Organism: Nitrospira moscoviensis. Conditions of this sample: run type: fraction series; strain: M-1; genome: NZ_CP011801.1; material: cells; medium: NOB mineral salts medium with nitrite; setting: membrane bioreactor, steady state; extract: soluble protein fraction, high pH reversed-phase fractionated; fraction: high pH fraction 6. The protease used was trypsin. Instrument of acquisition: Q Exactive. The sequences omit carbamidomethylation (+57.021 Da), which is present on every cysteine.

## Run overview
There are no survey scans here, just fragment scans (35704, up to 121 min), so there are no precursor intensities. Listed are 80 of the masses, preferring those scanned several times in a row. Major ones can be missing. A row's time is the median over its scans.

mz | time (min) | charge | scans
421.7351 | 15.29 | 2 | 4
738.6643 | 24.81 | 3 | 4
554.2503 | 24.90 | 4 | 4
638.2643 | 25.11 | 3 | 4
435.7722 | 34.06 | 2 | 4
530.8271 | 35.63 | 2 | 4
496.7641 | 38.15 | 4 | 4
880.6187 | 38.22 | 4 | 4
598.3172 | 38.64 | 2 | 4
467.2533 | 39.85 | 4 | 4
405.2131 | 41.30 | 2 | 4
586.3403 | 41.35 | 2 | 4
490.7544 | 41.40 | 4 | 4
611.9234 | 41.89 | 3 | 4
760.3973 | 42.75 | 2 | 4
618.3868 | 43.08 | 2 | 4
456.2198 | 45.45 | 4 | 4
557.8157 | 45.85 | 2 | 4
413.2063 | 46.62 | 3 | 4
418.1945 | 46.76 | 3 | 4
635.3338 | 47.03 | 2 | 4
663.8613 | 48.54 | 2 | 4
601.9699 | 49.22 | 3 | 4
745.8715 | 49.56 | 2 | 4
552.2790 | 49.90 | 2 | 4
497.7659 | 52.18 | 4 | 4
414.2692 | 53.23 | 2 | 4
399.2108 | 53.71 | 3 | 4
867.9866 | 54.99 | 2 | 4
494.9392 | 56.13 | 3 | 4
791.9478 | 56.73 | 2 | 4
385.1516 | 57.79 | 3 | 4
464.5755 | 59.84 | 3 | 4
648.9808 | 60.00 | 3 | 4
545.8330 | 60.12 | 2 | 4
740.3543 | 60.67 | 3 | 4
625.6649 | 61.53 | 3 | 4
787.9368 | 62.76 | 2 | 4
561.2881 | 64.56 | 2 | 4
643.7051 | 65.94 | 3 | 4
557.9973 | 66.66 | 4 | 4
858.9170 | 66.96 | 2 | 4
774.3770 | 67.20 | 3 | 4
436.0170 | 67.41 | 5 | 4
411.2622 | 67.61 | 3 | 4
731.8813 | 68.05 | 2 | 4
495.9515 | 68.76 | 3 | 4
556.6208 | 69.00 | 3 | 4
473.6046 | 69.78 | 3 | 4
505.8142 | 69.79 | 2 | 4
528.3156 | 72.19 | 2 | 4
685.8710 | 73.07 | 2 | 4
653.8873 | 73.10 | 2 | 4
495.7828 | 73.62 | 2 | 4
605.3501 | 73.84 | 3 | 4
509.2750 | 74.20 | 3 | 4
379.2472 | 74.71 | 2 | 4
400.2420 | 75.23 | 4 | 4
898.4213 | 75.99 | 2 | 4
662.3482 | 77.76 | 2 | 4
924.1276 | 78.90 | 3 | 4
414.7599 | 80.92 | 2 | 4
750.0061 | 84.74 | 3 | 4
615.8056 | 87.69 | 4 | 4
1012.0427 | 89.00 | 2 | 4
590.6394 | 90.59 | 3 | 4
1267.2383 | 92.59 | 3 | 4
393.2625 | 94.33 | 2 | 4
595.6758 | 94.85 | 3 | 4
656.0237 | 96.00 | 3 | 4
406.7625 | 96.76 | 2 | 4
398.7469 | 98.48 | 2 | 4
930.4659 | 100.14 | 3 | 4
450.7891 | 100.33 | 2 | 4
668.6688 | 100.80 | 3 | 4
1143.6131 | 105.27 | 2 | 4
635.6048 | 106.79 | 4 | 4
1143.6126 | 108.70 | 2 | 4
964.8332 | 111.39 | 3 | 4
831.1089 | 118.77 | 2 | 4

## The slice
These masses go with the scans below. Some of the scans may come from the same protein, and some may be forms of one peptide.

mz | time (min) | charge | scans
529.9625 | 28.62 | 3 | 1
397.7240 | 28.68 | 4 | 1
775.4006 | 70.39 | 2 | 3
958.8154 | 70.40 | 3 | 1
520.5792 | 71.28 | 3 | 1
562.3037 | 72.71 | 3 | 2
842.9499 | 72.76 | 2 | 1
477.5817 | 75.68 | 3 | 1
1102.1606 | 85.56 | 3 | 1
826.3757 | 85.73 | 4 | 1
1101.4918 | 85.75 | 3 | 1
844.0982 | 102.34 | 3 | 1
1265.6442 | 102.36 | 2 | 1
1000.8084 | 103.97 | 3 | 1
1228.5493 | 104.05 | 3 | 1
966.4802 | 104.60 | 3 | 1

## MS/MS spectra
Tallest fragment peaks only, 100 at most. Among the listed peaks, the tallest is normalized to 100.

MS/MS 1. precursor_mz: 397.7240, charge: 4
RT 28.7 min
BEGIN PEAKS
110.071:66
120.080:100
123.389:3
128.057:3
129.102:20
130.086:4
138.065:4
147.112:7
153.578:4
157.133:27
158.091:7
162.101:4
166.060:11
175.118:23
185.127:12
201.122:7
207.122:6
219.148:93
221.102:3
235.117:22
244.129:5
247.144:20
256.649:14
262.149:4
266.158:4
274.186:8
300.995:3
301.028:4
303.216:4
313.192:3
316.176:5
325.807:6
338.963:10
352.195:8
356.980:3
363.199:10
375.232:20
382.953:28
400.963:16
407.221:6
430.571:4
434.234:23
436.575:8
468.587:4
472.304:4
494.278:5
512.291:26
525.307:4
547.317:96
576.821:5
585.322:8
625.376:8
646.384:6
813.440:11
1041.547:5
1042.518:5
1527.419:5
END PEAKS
Ranking:
1. LAPHKDIGMLHTVR: 0.99
Protein: 6-carboxy-5,6,7,8-tetrahydropterin synthase (NITMOv2_4338, A0A0K2GIL9)
Ions assigned:
| m/z | ion |
|---|---|
| 175.118 | y1 +R |
| 274.186 | y2 +V |
| 375.232 | y3 +T |
| 512.291 | y4 +H |
| 256.649 | y4++ |
| 625.376 | y5 +L |
| 313.192 | y5++ |
| 813.440 | y7 +GM |
| 407.221 | y7++ |
| 1041.547 | y9 +DI |
| 585.322 | y10++ +K |
| 468.587 | y12+++ +PH |
| 185.127 | b2 +LA |
| 158.091 | y1-NH3 |
| 494.278 | y4-H2O |
| 157.133 | a2 |
| 352.195 | internal LHT |
| 110.071 | immonium H |
Likely also present: FVLATSR (2+), giving b2 247.144, y2 262.149, y3 363.199, y4 434.234, y5 547.317, y6 646.384

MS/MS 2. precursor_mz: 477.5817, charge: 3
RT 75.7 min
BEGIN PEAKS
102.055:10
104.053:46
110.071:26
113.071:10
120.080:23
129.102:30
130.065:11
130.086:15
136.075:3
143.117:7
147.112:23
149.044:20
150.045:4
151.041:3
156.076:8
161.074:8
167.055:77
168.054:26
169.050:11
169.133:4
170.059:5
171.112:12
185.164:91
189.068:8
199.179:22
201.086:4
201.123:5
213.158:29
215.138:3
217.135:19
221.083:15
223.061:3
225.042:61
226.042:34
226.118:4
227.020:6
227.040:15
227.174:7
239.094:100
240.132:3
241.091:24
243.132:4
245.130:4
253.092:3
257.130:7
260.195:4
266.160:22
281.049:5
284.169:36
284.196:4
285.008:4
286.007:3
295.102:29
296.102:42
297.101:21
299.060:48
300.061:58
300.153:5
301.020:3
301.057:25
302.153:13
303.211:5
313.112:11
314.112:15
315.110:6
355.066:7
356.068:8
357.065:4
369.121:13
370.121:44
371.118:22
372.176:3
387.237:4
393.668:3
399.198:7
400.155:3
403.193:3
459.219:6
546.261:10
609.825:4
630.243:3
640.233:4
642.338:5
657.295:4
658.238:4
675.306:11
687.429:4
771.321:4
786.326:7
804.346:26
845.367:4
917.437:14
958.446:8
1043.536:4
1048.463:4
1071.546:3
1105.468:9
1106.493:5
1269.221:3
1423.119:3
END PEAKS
Ranking:
1. VLLGMIEEFDHK: 0.99
Protein: 6-carboxy-5,6,7,8-tetrahydropterin synthase (NITMOv2_4338, A0A0K2GIL9)
Ions assigned:
| m/z | ion |
|---|---|
| 147.112 | y1 +K |
| 284.169 | y2 +H |
| 399.198 | y3 +D |
| 546.261 | y4 +F |
| 675.306 | y5 +E |
| 804.346 | y6 +E |
| 917.437 | y7 +I |
| 459.219 | y7++ |
| 1048.463 | y8 +M |
| 213.158 | b2 +VL |
| 129.102 | y1-H2O |
| 130.086 | y1-NH3 |
| 266.160 | y2-H2O |
| 657.295 | y5-H2O |
| 786.326 | y6-H2O |
| 393.668 | y6-H2O++ |
| 185.164 | a2 |
| 284.196 | internal LLG |
| 302.153 | internal LGM |
| 372.176 | internal IEE |
| 102.055 | immonium E |
| 104.053 | immonium M |
| 110.071 | immonium H |
| 120.080 | immonium F |

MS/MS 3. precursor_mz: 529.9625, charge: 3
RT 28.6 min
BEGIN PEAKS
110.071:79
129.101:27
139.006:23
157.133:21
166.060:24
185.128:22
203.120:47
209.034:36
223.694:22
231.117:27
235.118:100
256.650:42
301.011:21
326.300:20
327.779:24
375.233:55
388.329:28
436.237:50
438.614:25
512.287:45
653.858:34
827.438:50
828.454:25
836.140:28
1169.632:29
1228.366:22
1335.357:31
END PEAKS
Same neutral mass as scan 1, at another charge and at about the same time. Recurring here: scan 1's b2, y3, y4 and y4++.
Ranking:
1. LAPHKDIGMLHTVR: 0.90
Protein: 6-carboxy-5,6,7,8-tetrahydropterin synthase (NITMOv2_4338, A0A0K2GIL9)
Ions assigned:
| m/z | ion |
|---|---|
| 375.233 | y3 +TVR |
| 512.287 | y4 +H |
| 256.650 | y4++ |
| 1169.632 | y10 |
| 653.858 | y11++ +H |
| 436.237 | y11+++ |
| 185.128 | b2 +LA |
| 157.133 | a2 |
| 110.071 | immonium H |

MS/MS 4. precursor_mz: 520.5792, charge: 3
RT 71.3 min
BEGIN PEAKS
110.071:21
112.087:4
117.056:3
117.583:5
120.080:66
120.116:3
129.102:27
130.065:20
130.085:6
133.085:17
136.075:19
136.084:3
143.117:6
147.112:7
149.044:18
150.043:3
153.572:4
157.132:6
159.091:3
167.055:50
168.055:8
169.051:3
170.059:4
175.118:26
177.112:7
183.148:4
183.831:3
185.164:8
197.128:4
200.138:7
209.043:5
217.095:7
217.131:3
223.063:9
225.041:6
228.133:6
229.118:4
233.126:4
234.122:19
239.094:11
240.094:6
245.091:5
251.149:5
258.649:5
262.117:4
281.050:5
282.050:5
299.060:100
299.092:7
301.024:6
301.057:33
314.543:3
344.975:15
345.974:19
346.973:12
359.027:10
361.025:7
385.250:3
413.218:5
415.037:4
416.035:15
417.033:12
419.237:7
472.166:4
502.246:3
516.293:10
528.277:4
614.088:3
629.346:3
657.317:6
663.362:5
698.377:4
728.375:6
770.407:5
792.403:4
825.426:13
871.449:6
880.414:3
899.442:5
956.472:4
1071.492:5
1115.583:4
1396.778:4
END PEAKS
Ranking:
1. NFNLDMPYFKDR: 0.99
Protein: 6-carboxy-5,6,7,8-tetrahydropterin synthase (NITMOv2_4338, A0A0K2GIL9)
Ions assigned:
| m/z | ion |
|---|---|
| 175.118 | y1 +R |
| 728.375 | y5 |
| 825.426 | y6 +P |
| 413.218 | y6++ |
| 956.472 | y7 +M |
| 1071.492 | y8 +D |
| 262.117 | b2 +NF |
| 245.091 | b2-NH3 |
| 234.122 | a2 |
| 112.087 | immonium R-NH3 |
| 120.080 | immonium F |
| 136.075 | immonium Y |

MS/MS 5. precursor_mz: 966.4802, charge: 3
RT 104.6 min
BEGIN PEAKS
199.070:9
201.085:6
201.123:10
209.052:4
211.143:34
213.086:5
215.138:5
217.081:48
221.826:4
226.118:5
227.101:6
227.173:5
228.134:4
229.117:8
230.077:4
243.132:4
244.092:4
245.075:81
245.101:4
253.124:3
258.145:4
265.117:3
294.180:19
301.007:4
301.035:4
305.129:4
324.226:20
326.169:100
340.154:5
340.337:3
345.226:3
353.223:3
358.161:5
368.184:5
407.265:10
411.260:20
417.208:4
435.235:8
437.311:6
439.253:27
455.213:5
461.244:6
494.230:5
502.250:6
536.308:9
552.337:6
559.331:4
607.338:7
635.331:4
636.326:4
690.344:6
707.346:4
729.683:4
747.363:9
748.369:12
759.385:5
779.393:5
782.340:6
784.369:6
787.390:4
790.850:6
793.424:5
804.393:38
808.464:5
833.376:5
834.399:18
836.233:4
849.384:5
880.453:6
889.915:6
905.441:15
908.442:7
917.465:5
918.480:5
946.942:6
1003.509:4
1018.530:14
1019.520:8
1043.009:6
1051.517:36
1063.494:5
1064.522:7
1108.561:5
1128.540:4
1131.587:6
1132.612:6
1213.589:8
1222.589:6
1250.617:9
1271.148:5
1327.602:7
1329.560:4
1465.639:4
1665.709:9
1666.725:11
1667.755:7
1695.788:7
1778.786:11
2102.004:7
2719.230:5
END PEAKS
Ranking:
1. DELPIDIPLIISNHDTCASWAELFK: 0.99
Protein: Formyltetrahydrofolate deformylase (purU, A0A0K2G6V3)
Ions assigned:
| m/z | ion |
|---|---|
| 294.180 | y2 +FK |
| 407.265 | y3 +L |
| 536.308 | y4 +E |
| 607.338 | y5 +A |
| 793.424 | y6 +W |
| 880.453 | y7 +S |
| 1327.602 | y11 |
| 1665.709 | y14 +SNH |
| 833.376 | y14++ |
| 1778.786 | y15 +I |
| 889.915 | y15++ |
| 2102.004 | y18 +PLI |
| 1051.517 | y18++ |
| 245.075 | b2 +DE |
| 358.161 | b3 +L |
| 455.213 | b4 +P |
| 1043.009 | y18-NH3++ |
| 1213.589 | y21-NH3++ |
| 340.154 | b3-H2O |
| 217.081 | a2 |
| 324.226 | internal LPI |
| 326.169 | internal PID |
| 437.311 | internal IPLI |
| 439.253 | internal LPID |
| 1666.725 | y14 isotope |

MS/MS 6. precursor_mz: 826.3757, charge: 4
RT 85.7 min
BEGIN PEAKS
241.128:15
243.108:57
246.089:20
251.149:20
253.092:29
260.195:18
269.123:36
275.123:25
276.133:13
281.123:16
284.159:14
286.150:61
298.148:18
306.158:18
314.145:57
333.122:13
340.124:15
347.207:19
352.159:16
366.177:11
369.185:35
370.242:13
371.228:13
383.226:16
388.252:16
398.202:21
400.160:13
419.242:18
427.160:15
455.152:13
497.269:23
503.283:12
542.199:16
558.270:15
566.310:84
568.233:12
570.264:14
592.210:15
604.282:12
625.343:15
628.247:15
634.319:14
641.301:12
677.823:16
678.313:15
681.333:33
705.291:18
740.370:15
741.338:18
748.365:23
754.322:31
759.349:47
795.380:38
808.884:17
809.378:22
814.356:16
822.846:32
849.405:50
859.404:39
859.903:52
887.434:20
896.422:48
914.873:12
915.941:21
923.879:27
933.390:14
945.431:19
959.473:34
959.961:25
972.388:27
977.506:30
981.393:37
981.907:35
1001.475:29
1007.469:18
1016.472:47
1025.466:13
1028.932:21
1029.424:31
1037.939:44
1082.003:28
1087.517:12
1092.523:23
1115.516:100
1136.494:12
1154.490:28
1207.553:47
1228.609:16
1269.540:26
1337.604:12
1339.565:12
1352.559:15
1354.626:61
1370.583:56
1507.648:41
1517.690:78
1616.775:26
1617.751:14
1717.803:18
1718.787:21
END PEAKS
Ranking:
1. VAGFIHDFGGNILDSDHHTDEETNDFLMR: 0.99
Protein: Formyltetrahydrofolate deformylase (purU, A0A0K2G6V3)
Ions assigned:
| m/z | ion |
|---|---|
| 306.158 | y2 +MR |
| 419.242 | y3 +L |
| 566.310 | y4 +F |
| 681.333 | y5 +D |
| 795.380 | y6 +N |
| 896.422 | y7 +T |
| 1025.466 | y8 +E |
| 1269.540 | y10 +DE |
| 1370.583 | y11 +T |
| 1507.648 | y12 +H |
| 754.322 | y12++ |
| 822.846 | y13++ +H |
| 923.879 | y15++ +SD |
| 981.393 | y16++ +D |
| 1037.939 | y17++ +L |
| 1339.565 | y23++ |
| 625.343 | b6 |
| 740.370 | b7 +D |
| 887.434 | b8 +F |
| 1001.475 | b10 +GG |
| 1115.516 | b11 +N |
| 558.270 | b11++ |
| 1228.609 | b12 +I |
| 1007.469 | y8-H2O |
| 1136.494 | y9-H2O |
| 1352.559 | y11-H2O |
| 814.356 | y13-NH3++ |
| 914.873 | y15-H2O++ |
| 972.388 | y16-H2O++ |
| 1028.932 | y17-H2O++ |
| 1029.424 | y17-NH3++ |
| 276.133 | internal AGF |
| 340.124 | internal SDH |
| 366.177 | internal IHD |
| 400.160 | internal HDF |
| 455.152 | internal DSDH |
Likely also present: AGGGAMNSLTVYFDDKTNMDQLK (3+), giving b4 243.108, y2 260.195, b5 314.145, y3 388.252, y4 503.283, y5 634.319, y6 748.365, y7 849.405, y8 977.506, y9 1092.523, y10 1207.553, y11 1354.626, y12 1517.690, y14 1717.803

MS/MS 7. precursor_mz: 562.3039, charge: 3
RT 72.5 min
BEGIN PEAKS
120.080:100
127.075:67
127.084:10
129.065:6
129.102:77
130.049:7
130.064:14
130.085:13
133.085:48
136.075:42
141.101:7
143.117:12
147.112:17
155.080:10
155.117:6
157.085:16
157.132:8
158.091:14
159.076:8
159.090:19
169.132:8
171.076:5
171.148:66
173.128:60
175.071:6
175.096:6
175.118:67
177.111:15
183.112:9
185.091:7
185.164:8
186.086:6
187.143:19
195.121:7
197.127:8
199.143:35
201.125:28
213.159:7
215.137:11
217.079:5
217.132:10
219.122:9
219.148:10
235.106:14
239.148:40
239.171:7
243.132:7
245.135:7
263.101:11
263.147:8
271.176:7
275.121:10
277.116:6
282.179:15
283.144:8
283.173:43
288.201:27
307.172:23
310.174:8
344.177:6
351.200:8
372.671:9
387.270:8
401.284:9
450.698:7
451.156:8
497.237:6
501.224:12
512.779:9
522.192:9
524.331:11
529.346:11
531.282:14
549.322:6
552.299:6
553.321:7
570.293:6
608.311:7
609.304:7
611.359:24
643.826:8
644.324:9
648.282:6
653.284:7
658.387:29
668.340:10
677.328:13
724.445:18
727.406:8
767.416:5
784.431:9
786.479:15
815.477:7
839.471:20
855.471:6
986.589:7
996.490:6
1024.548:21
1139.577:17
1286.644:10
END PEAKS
Ranking:
1. VVTVFDGQDLSHVLR: 0.99
Protein: 6-carboxy-5,6,7,8-tetrahydropterin synthase (NITMOv2_4338, A0A0K2GIL9)
Ions assigned:
| m/z | ion |
|---|---|
| 175.118 | y1 +R |
| 288.201 | y2 +L |
| 387.270 | y3 +V |
| 524.331 | y4 +H |
| 611.359 | y5 +S |
| 724.445 | y6 +L |
| 839.471 | y7 +D |
| 1024.548 | y9 +GQ |
| 512.779 | y9++ |
| 1139.577 | y10 +D |
| 570.293 | y10++ |
| 1286.644 | y11 +F |
| 643.826 | y11++ |
| 199.143 | b2 +VV |
| 158.091 | y1-NH3 |
| 271.176 | y2-NH3 |
| 282.179 | b3-H2O |
| 171.148 | a2 |
| 120.080 | immonium F |
| 644.324 | y11++ isotope |

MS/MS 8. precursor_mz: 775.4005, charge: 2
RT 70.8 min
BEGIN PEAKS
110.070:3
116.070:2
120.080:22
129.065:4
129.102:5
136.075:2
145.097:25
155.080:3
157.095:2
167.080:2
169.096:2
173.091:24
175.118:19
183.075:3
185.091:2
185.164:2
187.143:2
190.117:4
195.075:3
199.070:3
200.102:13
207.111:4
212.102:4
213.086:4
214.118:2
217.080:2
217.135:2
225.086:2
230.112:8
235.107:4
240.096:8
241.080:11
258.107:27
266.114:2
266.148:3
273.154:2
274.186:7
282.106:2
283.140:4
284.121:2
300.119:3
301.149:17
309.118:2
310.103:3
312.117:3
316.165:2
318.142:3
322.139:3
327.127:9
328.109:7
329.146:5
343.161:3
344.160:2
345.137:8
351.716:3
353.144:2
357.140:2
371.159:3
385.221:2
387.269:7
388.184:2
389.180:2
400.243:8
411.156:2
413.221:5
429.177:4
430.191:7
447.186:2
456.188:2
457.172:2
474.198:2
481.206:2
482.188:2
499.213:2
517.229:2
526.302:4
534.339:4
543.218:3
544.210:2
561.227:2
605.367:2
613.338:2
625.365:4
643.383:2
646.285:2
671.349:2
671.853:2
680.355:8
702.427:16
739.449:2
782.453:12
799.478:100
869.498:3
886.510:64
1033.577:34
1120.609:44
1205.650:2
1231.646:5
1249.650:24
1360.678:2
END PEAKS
Ranking:
1. TAQESFSPPAFIVR: 0.99
Protein: Dyp-type peroxidase (NITMOv2_0083, A0A0K2G6G9)
Ions assigned:
| m/z | ion |
|---|---|
| 175.118 | y1 +R |
| 274.186 | y2 +V |
| 387.269 | y3 +I |
| 534.339 | y4 +F |
| 605.367 | y5 +A |
| 702.427 | y6 +P |
| 799.478 | y7 +P |
| 400.243 | y7++ |
| 886.510 | y8 +S |
| 1033.577 | y9 +F |
| 1120.609 | y10 +S |
| 1249.650 | y11 +E |
| 173.091 | b2 +TA |
| 301.149 | b3 +Q |
| 430.191 | b4 +E |
| 782.453 | y7-NH3 |
| 1231.646 | y11-H2O |
| 1360.678 | y12-NH3 |
| 680.355 | y12-H2O++ |
| 155.080 | b2-H2O |
| 283.140 | b3-H2O |
| 284.121 | b3-NH3 |
| 499.213 | b5-H2O |
| 646.285 | b6-H2O |
| 145.097 | a2 |
| 273.154 | a3 |
| 157.095 | internal SP-CO |
| 167.080 | internal SP-H2O |
| 169.096 | internal PA |
| 185.091 | internal SP |
| 199.070 | internal ES-H2O |
| 200.102 | internal AQ |
| 207.111 | internal SF-CO |
| 217.080 | internal ES |
| 230.112 | internal QE-CO |
| 235.107 | internal SF |
| 240.096 | internal QE-H2O |
| 258.107 | internal QE |
| 266.148 | internal PPA |
| 316.165 | internal PAF |
| 322.139 | internal SFS |
| 327.127 | internal QES-H2O |
| 329.146 | internal AQE |
| 345.137 | internal QES |
| 526.302 | internal PPAFI |
| 625.365 | internal PPAFIV |
| 120.080 | immonium F |

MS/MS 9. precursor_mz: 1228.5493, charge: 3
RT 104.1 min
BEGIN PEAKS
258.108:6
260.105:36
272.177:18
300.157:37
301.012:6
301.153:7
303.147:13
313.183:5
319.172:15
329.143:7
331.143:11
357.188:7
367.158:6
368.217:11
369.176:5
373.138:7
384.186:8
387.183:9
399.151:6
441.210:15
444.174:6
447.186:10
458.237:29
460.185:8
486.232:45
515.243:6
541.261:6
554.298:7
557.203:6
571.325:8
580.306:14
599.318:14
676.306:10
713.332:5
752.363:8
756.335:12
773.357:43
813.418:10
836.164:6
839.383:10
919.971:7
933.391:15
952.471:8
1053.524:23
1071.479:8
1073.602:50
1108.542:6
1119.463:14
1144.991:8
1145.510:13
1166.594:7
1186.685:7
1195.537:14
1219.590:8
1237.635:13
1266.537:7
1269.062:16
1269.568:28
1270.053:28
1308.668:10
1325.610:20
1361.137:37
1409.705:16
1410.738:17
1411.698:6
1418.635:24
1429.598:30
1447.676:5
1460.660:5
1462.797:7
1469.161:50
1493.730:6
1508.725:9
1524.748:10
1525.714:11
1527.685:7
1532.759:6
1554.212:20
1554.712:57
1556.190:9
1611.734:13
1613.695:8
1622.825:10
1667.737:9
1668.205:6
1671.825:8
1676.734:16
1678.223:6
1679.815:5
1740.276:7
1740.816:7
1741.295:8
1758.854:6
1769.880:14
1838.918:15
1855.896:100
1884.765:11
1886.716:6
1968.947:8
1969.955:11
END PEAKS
Ranking:
1. MAGAEDGITDALFTFTRPVSGDYFWCPPMESGR selected as M+2: 0.99
Protein: Dyp-type peroxidase (NITMOv2_0083, A0A0K2G6G9)
Ions assigned:
| m/z | ion |
|---|---|
| 319.172 | y3 +SGR |
| 676.306 | y6 +PME |
| 773.357 | y7 +P |
| 387.183 | y7++ |
| 933.391 | y8 +C |
| 1119.463 | y9 +W |
| 1266.537 | y10 +F |
| 1429.598 | y11 +Y |
| 1071.479 | y18++ |
| 1195.537 | y20++ +TF |
| 1269.062 | y21++ +F |
| 1325.610 | y22++ +L |
| 1361.137 | y23++ +A |
| 1418.635 | y24++ +D |
| 1469.161 | y25++ +T |
| 1525.714 | y26++ +I |
| 1554.212 | y27++ +G |
| 1611.734 | y28++ +D |
| 1740.276 | y31++ +GAE |
| 260.105 | b3 +MAG |
| 331.143 | b4 +A |
| 460.185 | b5 +E |
| 1145.510 | b12 |
| 756.335 | y7-NH3 |
| 1460.660 | y25-NH3++ |
| 1667.737 | y29-NH3++ |
| 557.203 | b6-H2O |
| 303.147 | a4 |
| 258.108 | internal GAE |
| 300.157 | internal DAL |
| 329.143 | internal AGAE |
| 1269.568 | y21++ isotope |
| 1554.712 | y27++ isotope |

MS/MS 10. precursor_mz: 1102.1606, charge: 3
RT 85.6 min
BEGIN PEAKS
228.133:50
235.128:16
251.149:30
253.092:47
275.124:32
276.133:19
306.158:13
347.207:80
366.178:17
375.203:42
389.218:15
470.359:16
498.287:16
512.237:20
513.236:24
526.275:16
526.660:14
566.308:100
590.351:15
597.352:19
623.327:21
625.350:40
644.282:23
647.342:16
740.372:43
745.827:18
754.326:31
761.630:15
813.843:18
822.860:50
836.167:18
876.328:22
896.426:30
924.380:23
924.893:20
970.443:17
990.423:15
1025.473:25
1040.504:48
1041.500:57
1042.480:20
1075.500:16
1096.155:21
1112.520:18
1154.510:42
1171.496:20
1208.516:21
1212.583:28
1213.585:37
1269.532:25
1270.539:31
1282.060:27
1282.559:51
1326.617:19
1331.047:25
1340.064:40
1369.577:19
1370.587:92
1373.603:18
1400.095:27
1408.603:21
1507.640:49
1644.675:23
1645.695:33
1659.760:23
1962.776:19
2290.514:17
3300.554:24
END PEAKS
Ranking:
1. VAGFIHDFGGN(deam)ILDSDHHTDEETNDFLMR selected as M+1: 0.60
2. VAGFIHDFGGNILDSDHHTDEETNDFLMR selected as M+2: 0.30
Protein: Formyltetrahydrofolate deformylase (purU, A0A0K2G6V3)
Ions assigned (best match):
| m/z | ion |
|---|---|
| 306.158 | y2 +MR |
| 566.308 | y4 +FL |
| 896.426 | y7 +TND |
| 1025.473 | y8 +E |
| 513.236 | y8++ |
| 1154.510 | y9 +E |
| 1269.532 | y10 +D |
| 1370.587 | y11 +T |
| 1507.640 | y12 +H |
| 754.326 | y12++ |
| 1644.675 | y13 +H |
| 822.860 | y13++ |
| 1282.559 | y22++ |
| 1340.064 | y23++ +D |
| 1408.603 | y24++ +H |
| 228.133 | b3 +VAG |
| 375.203 | b4 +F |
| 625.350 | b6 +IH |
| 740.372 | b7 +D |
| 1659.760 | b16 |
| 1075.500 | b20++ |
| 1369.577 | b25++ |
| 745.827 | y12-NH3++ |
| 813.843 | y13-H2O++ |
| 1171.496 | y20-H2O++ |
| 1331.047 | y23-H2O++ |
| 1400.095 | y24-NH3++ |
| 1212.583 | b12-NH3 |
| 347.207 | a4 |
| 597.352 | a6 |
| 1096.155 | p-NH3+++ |
| 251.149 | internal IH |
| 253.092 | internal HD |
| 275.124 | internal HH |
| 276.133 | internal AGF |
| 366.178 | internal IHD |
| 389.218 | internal AGFI |
| 1213.585 | b12-NH3 isotope |
| 1270.539 | y10 isotope |

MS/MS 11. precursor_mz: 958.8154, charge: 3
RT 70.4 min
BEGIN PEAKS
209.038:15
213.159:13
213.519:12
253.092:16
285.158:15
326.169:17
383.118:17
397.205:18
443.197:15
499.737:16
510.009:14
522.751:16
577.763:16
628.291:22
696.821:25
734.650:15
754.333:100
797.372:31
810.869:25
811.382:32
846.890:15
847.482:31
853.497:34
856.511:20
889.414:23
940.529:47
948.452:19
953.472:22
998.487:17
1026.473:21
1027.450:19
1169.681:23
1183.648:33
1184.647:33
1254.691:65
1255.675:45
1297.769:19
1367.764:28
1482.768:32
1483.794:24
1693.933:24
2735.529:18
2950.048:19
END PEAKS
Ranking:
1. GNDRGELFHQTHDIAGSVSPALHLFR: 0.90
Protein: Dyp-type peroxidase (NITMOv2_0083, A0A0K2G6G9)
Ions assigned:
| m/z | ion |
|---|---|
| 853.497 | y7 |
| 940.529 | y8 +S |
| 1183.648 | y11 +GSV |
| 1254.691 | y12 +A |
| 1367.764 | y13 +I |
| 443.197 | b4 |
| 889.414 | b8 |
| 1026.473 | b9 +H |
| 577.763 | b10++ +Q |
| 628.291 | b11++ +T |
| 696.821 | b12++ +H |
| 754.333 | b13++ +D |
| 810.869 | b14++ +I |
| 253.092 | internal HD |
| 1184.647 | y11 isotope |

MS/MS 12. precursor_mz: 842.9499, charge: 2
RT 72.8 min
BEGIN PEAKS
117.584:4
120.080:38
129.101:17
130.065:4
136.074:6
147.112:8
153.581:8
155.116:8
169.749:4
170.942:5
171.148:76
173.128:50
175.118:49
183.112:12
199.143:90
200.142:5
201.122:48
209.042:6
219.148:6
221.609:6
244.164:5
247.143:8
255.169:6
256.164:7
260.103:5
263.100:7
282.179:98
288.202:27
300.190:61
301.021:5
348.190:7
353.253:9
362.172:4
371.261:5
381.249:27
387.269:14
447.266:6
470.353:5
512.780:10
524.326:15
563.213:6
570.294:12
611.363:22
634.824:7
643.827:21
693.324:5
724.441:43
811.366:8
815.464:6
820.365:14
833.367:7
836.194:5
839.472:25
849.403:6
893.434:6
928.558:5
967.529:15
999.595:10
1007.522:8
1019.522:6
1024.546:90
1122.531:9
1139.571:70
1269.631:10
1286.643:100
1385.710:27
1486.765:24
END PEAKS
Same neutral mass as scan 7, at another charge and at about the same time. Recurring here: scan 7's y6, y7, y9, y9++, y10, y10++, y11 and y11++.
Ranking:
1. VVTVFDGQDLSHVLR: 0.99
Protein: 6-carboxy-5,6,7,8-tetrahydropterin synthase (NITMOv2_4338, A0A0K2GIL9)
Ions assigned:
| m/z | ion |
|---|---|
| 175.118 | y1 +R |
| 288.202 | y2 +L |
| 387.269 | y3 +V |
| 524.326 | y4 +H |
| 611.363 | y5 +S |
| 724.441 | y6 +L |
| 839.472 | y7 +D |
| 967.529 | y8 +Q |
| 1024.546 | y9 +G |
| 512.780 | y9++ |
| 1139.571 | y10 +D |
| 570.294 | y10++ |
| 1286.643 | y11 +F |
| 643.827 | y11++ |
| 1385.710 | y12 +V |
| 1486.765 | y13 +T |
| 199.143 | b2 +VV |
| 300.190 | b3 +T |
| 1007.522 | y9-NH3 |
| 1269.631 | y11-NH3 |
| 634.824 | y11-H2O++ |
| 282.179 | b3-H2O |
| 381.249 | b4-H2O |
| 171.148 | a2 |
| 173.128 | internal VT-CO |
| 183.112 | internal VT-H2O |
| 201.122 | internal VT |
| 219.148 | internal VF-CO |
| 247.143 | internal VF |
| 263.100 | internal FD |
| 348.190 | internal TVF |
| 362.172 | internal VFD |
| 120.080 | immonium F |

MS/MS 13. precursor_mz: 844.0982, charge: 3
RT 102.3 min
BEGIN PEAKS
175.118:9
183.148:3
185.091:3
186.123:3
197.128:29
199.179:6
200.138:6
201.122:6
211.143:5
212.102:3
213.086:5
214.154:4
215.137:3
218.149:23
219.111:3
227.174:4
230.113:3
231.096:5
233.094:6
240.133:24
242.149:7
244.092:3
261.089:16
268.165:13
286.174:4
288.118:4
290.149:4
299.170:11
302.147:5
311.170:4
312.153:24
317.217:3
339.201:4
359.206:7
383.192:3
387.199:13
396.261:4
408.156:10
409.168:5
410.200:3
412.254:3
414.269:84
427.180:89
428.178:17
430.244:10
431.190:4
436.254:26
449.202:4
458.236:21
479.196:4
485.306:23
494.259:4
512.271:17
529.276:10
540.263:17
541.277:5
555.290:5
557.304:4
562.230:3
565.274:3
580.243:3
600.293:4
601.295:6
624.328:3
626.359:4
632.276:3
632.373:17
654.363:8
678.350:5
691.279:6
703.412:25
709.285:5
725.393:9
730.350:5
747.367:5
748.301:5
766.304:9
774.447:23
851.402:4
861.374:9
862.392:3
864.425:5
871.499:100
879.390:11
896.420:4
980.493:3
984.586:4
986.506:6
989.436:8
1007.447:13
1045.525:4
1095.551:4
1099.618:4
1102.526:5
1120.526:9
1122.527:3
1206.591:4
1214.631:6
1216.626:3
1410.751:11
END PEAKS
Ranking:
1. MEFATEGLQIPVDDIPAAFAPVAK: 0.99
Protein: Formyltetrahydrofolate deformylase (purU, A0A0K2G6V3)
Ions assigned:
| m/z | ion |
|---|---|
| 218.149 | y2 +AK |
| 317.217 | y3 +V |
| 414.269 | y4 +P |
| 485.306 | y5 +A |
| 632.373 | y6 +F |
| 703.412 | y7 +A |
| 774.447 | y8 +A |
| 871.499 | y9 +P |
| 436.254 | y9++ |
| 984.586 | y10 +I |
| 1099.618 | y11 +D |
| 1214.631 | y12 +D |
| 1410.751 | y14 +PV |
| 261.089 | b2 +ME |
| 408.156 | b3 +F |
| 479.196 | b4 +A |
| 580.243 | b5 +T |
| 709.285 | b6 +E |
| 766.304 | b7 +G |
| 879.390 | b8 +L |
| 1007.447 | b9 +Q |
| 1120.526 | b10 +I |
| 200.138 | y2-H2O |
| 201.122 | y2-NH3 |
| 396.261 | y4-H2O |
| 562.230 | b5-H2O |
| 691.279 | b6-H2O |
| 748.301 | b7-H2O |
| 861.374 | b8-H2O |
| 989.436 | b9-H2O |
| 1102.526 | b10-H2O |
| 233.094 | a2 |
| 183.148 | internal IP-CO |
| 197.128 | internal PV |
| 211.143 | internal IP |
| 213.086 | internal TE-H2O |
| 214.154 | internal LQ-CO |
| 219.111 | internal FA |
| 231.096 | internal TE |
| 240.133 | internal PAA |
| 242.149 | internal LQ |
| 268.165 | internal APV |
| 288.118 | internal TEG |
| 290.149 | internal AAF |
| 299.170 | internal GLQ |
| 312.153 | internal PVD |
| 339.201 | internal QIP |
| 387.199 | internal PAAF |
| 412.254 | internal GLQI |
| 427.180 | internal PVDD |
| 449.202 | internal EFAT |
| 458.236 | internal PAAFA |
| 540.263 | internal PVDDI |
| 555.290 | internal PAAFAP |

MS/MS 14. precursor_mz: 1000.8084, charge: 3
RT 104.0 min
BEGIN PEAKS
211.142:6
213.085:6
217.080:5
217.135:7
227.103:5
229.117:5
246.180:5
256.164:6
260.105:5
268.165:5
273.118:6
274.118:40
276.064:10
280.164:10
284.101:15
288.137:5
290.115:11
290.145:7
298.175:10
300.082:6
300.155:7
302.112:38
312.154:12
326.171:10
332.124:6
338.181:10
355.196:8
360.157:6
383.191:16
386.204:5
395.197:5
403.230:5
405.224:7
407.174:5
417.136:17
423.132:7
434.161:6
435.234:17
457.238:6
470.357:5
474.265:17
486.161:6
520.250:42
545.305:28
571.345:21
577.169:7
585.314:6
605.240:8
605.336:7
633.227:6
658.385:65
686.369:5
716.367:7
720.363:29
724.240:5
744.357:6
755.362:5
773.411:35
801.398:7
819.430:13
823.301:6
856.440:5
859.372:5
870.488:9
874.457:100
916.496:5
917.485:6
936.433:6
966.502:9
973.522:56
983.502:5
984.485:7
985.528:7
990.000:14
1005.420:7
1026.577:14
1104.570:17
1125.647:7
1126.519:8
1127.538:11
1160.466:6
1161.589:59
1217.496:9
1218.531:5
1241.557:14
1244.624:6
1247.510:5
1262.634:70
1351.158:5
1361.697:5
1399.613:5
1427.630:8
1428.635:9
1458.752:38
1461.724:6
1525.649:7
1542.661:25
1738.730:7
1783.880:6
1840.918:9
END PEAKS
Ranking:
1. DWDCFVTVHGPIDPVTGMVTDIAALDR: 0.99
Protein: 6-carboxy-5,6,7,8-tetrahydropterin synthase (NITMOv2_4338, A0A0K2GIL9)
Ions assigned:
| m/z | ion |
|---|---|
| 290.145 | y2 +DR |
| 403.230 | y3 +L |
| 474.265 | y4 +A |
| 545.305 | y5 +A |
| 658.385 | y6 +I |
| 773.411 | y7 +D |
| 874.457 | y8 +T |
| 973.522 | y9 +V |
| 1104.570 | y10 +M |
| 1161.589 | y11 +G |
| 1262.634 | y12 +T |
| 1361.697 | y13 +V |
| 1458.752 | y14 +P |
| 302.112 | b2 +DW |
| 417.136 | b3 +D |
| 577.169 | b4 +C |
| 724.240 | b5 +F |
| 823.301 | b6 +V |
| 1160.466 | b9 +TVH |
| 1217.496 | b10 +G |
| 1427.630 | b12 +PI |
| 1542.661 | b13 +D |
| 273.118 | y2-NH3 |
| 386.204 | y3-NH3 |
| 457.238 | y4-NH3 |
| 856.440 | y8-H2O |
| 1244.624 | y12-H2O |
| 284.101 | b2-H2O |
| 274.118 | a2 |
| 211.142 | internal PI |
| 213.085 | internal DP |
| 217.080 | internal TD |
| 229.117 | internal ID |
| 256.164 | internal IAA |
| 268.165 | internal GPI |
| 276.064 | internal DC |
| 280.164 | internal PVT-H2O |
| 288.137 | internal GMV |
| 290.115 | internal TGM |
| 298.175 | internal PVT |
| 300.155 | internal DIA |
| 312.154 | internal DPV |
| 326.171 | internal PID |
| 338.181 | internal TVH |
| 355.196 | internal PVTG |
| 383.191 | internal GPID |
| 405.224 | internal HGPI |
| 407.174 | internal CFV |
| 423.132 | internal DCF |
| 1428.635 | b12 isotope |

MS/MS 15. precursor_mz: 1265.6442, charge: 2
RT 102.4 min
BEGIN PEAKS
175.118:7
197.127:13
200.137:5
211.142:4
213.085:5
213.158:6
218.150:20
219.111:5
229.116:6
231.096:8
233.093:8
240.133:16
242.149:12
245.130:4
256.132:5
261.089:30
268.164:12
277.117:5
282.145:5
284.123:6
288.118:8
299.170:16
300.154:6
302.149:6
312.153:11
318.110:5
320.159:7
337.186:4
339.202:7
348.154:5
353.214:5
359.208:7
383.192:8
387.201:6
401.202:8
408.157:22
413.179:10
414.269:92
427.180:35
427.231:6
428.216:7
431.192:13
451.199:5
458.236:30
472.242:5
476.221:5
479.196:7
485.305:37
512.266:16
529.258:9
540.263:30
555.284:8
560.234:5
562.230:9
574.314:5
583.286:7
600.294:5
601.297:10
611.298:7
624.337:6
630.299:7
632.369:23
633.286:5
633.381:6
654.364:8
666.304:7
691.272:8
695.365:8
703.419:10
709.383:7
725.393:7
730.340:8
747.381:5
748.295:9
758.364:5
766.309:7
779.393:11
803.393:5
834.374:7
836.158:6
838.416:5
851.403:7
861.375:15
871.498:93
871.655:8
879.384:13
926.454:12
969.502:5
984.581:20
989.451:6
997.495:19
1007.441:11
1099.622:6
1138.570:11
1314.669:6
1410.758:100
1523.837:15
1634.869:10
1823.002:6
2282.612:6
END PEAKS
Same neutral mass as scan 13, in a different charge state and at about the same time. Shared peaks include that scan's y4, y5, y6, y7, y9, y10, y11 and y14.
Ranking:
1. MEFATEGLQIPVDDIPAAFAPVAK: 0.99
Protein: Formyltetrahydrofolate deformylase (purU, A0A0K2G6V3)
Ions assigned:
| m/z | ion |
|---|---|
| 218.150 | y2 +AK |
| 414.269 | y4 +PV |
| 485.305 | y5 +A |
| 632.369 | y6 +F |
| 703.419 | y7 +A |
| 871.498 | y9 +PA |
| 984.581 | y10 +I |
| 1099.622 | y11 +D |
| 1410.758 | y14 +PVD |
| 1523.837 | y15 +I |
| 261.089 | b2 +ME |
| 408.157 | b3 +F |
| 479.196 | b4 +A |
| 766.309 | b7 +TEG |
| 879.384 | b8 +L |
| 1007.441 | b9 +Q |
| 200.137 | y2-H2O |
| 1634.869 | y16-NH3 |
| 562.230 | b5-H2O |
| 691.272 | b6-H2O |
| 748.295 | b7-H2O |
| 861.375 | b8-H2O |
| 233.093 | a2 |
| 451.199 | a4 |
| 197.127 | internal PV |
| 211.142 | internal IP |
| 213.085 | internal TE-H2O |
| 219.111 | internal FA |
| 229.116 | internal DI |
| 231.096 | internal TE |
| 240.133 | internal PAA |
| 242.149 | internal LQ |
| 268.164 | internal APV |
| 277.117 | internal EF |
| 282.145 | internal EGL-H2O |
| 288.118 | internal TEG |
| 299.170 | internal GLQ |
| 300.154 | internal EGL |
| 302.149 | internal FAT-H2O |
| 312.153 | internal PVD |
| 320.159 | internal FAT |
| 339.202 | internal QIP |
| 348.154 | internal EFA |
| 353.214 | internal IPAA |
| 387.201 | internal PAAF |
| 401.202 | internal TEGL |
| 427.180 | internal PVDD |
| 458.236 | internal PAAFA |
| 540.263 | internal PVDDI |

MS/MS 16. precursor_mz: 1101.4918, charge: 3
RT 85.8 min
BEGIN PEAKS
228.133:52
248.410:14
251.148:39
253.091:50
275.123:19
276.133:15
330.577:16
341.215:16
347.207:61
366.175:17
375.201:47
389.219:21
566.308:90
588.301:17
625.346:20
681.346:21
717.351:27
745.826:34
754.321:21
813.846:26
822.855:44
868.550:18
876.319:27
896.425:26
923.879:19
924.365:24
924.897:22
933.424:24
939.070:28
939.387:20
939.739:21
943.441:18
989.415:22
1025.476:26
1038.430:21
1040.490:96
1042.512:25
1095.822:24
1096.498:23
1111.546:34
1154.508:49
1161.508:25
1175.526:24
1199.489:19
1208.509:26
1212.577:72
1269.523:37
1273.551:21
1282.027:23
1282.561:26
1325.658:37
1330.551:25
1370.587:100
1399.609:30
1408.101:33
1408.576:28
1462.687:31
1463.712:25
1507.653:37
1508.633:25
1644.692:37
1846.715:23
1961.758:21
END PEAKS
Same neutral mass as scan 6, at another charge and at about the same time. Recurring here: scan 6's y7, y8, y10, y11, y12, y12++, y13++ and y15++.
Ranking:
1. VAGFIHDFGGNILDSDHHTDEETNDFLMR: 0.99
Protein: Formyltetrahydrofolate deformylase (purU, A0A0K2G6V3)
Ions assigned:
| m/z | ion |
|---|---|
| 566.308 | y4 |
| 681.346 | y5 +D |
| 896.425 | y7 +TN |
| 1025.476 | y8 +E |
| 1154.508 | y9 +E |
| 1269.523 | y10 +D |
| 1370.587 | y11 +T |
| 1507.653 | y12 +H |
| 754.321 | y12++ |
| 1644.692 | y13 +H |
| 822.855 | y13++ |
| 923.879 | y15++ +SD |
| 1961.758 | y16 +D |
| 1208.509 | y21++ |
| 1408.101 | y24++ +HDF |
| 228.133 | b3 +VAG |
| 375.201 | b4 +F |
| 625.346 | b6 +IH |
| 745.826 | y12-NH3++ |
| 813.846 | y13-H2O++ |
| 1273.551 | y22-NH3++ |
| 1330.551 | y23-H2O++ |
| 1399.609 | y24-NH3++ |
| 347.207 | a4 |
| 1095.822 | p-NH3+++ |
| 251.148 | internal IH |
| 253.091 | internal HD |
| 275.123 | internal HH |
| 276.133 | internal AGF |
| 341.215 | internal NIL |
| 366.175 | internal IHD |
| 389.219 | internal AGFI |

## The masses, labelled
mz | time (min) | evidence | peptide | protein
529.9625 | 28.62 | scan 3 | LAPHKDIGMLHTVR | 6-carboxy-5,6,7,8-tetrahydropterin synthase (A0A0K2GIL9)
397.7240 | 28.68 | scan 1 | LAPHKDIGMLHTVR | 6-carboxy-5,6,7,8-tetrahydropterin synthase (A0A0K2GIL9)
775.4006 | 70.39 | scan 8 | TAQESFSPPAFIVR | Dyp-type peroxidase (A0A0K2G6G9)
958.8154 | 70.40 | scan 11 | GNDRGELFHQTHDIAGSVSPALHLFR | Dyp-type peroxidase (A0A0K2G6G9)
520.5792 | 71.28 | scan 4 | NFNLDMPYFKDR | 6-carboxy-5,6,7,8-tetrahydropterin synthase (A0A0K2GIL9)
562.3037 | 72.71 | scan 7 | VVTVFDGQDLSHVLR | 6-carboxy-5,6,7,8-tetrahydropterin synthase (A0A0K2GIL9)
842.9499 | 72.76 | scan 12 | VVTVFDGQDLSHVLR | 6-carboxy-5,6,7,8-tetrahydropterin synthase (A0A0K2GIL9)
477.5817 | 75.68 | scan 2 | VLLGMIEEFDHK | 6-carboxy-5,6,7,8-tetrahydropterin synthase (A0A0K2GIL9)
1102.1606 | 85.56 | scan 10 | VAGFIHDFGGN(deam)ILDSDHHTDEETNDFLMR selected as M+1 (uncertain) | purU
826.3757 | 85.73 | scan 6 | VAGFIHDFGGNILDSDHHTDEETNDFLMR | purU
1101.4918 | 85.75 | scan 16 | VAGFIHDFGGNILDSDHHTDEETNDFLMR | purU
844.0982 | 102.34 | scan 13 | MEFATEGLQIPVDDIPAAFAPVAK | purU
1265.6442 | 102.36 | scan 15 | MEFATEGLQIPVDDIPAAFAPVAK | purU
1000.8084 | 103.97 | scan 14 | DWDCFVTVHGPIDPVTGMVTDIAALDR | 6-carboxy-5,6,7,8-tetrahydropterin synthase (A0A0K2GIL9)
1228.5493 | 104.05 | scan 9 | MAGAEDGITDALFTFTRPVSGDYFWCPPMESGR selected as M+2 | Dyp-type peroxidase (A0A0K2G6G9)
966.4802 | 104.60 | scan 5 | DELPIDIPLIISNHDTCASWAELFK | purU

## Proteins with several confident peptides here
- Scans 1, 2, 3, 4, 7, 12 and 14: 5 peptides of 6-carboxy-5,6,7,8-tetrahydropterin synthase (NITMOv2_4338, A0A0K2GIL9). These scans cover residues 71-94, 109-122, 161-187 and 193-207 of its 250 residues.
- Scans 5, 6, 10, 13, 15 and 16: 3 peptides of Formyltetrahydrofolate deformylase (purU, A0A0K2G6V3). These scans cover residues 26-78 and 116-140 of its 289 residues.
- Scans 8, 9 and 11: 3 peptides of Dyp-type peroxidase (NITMOv2_0083, A0A0K2G6G9). These scans cover residues 90-115, 208-221 and 253-285 of its 294 residues.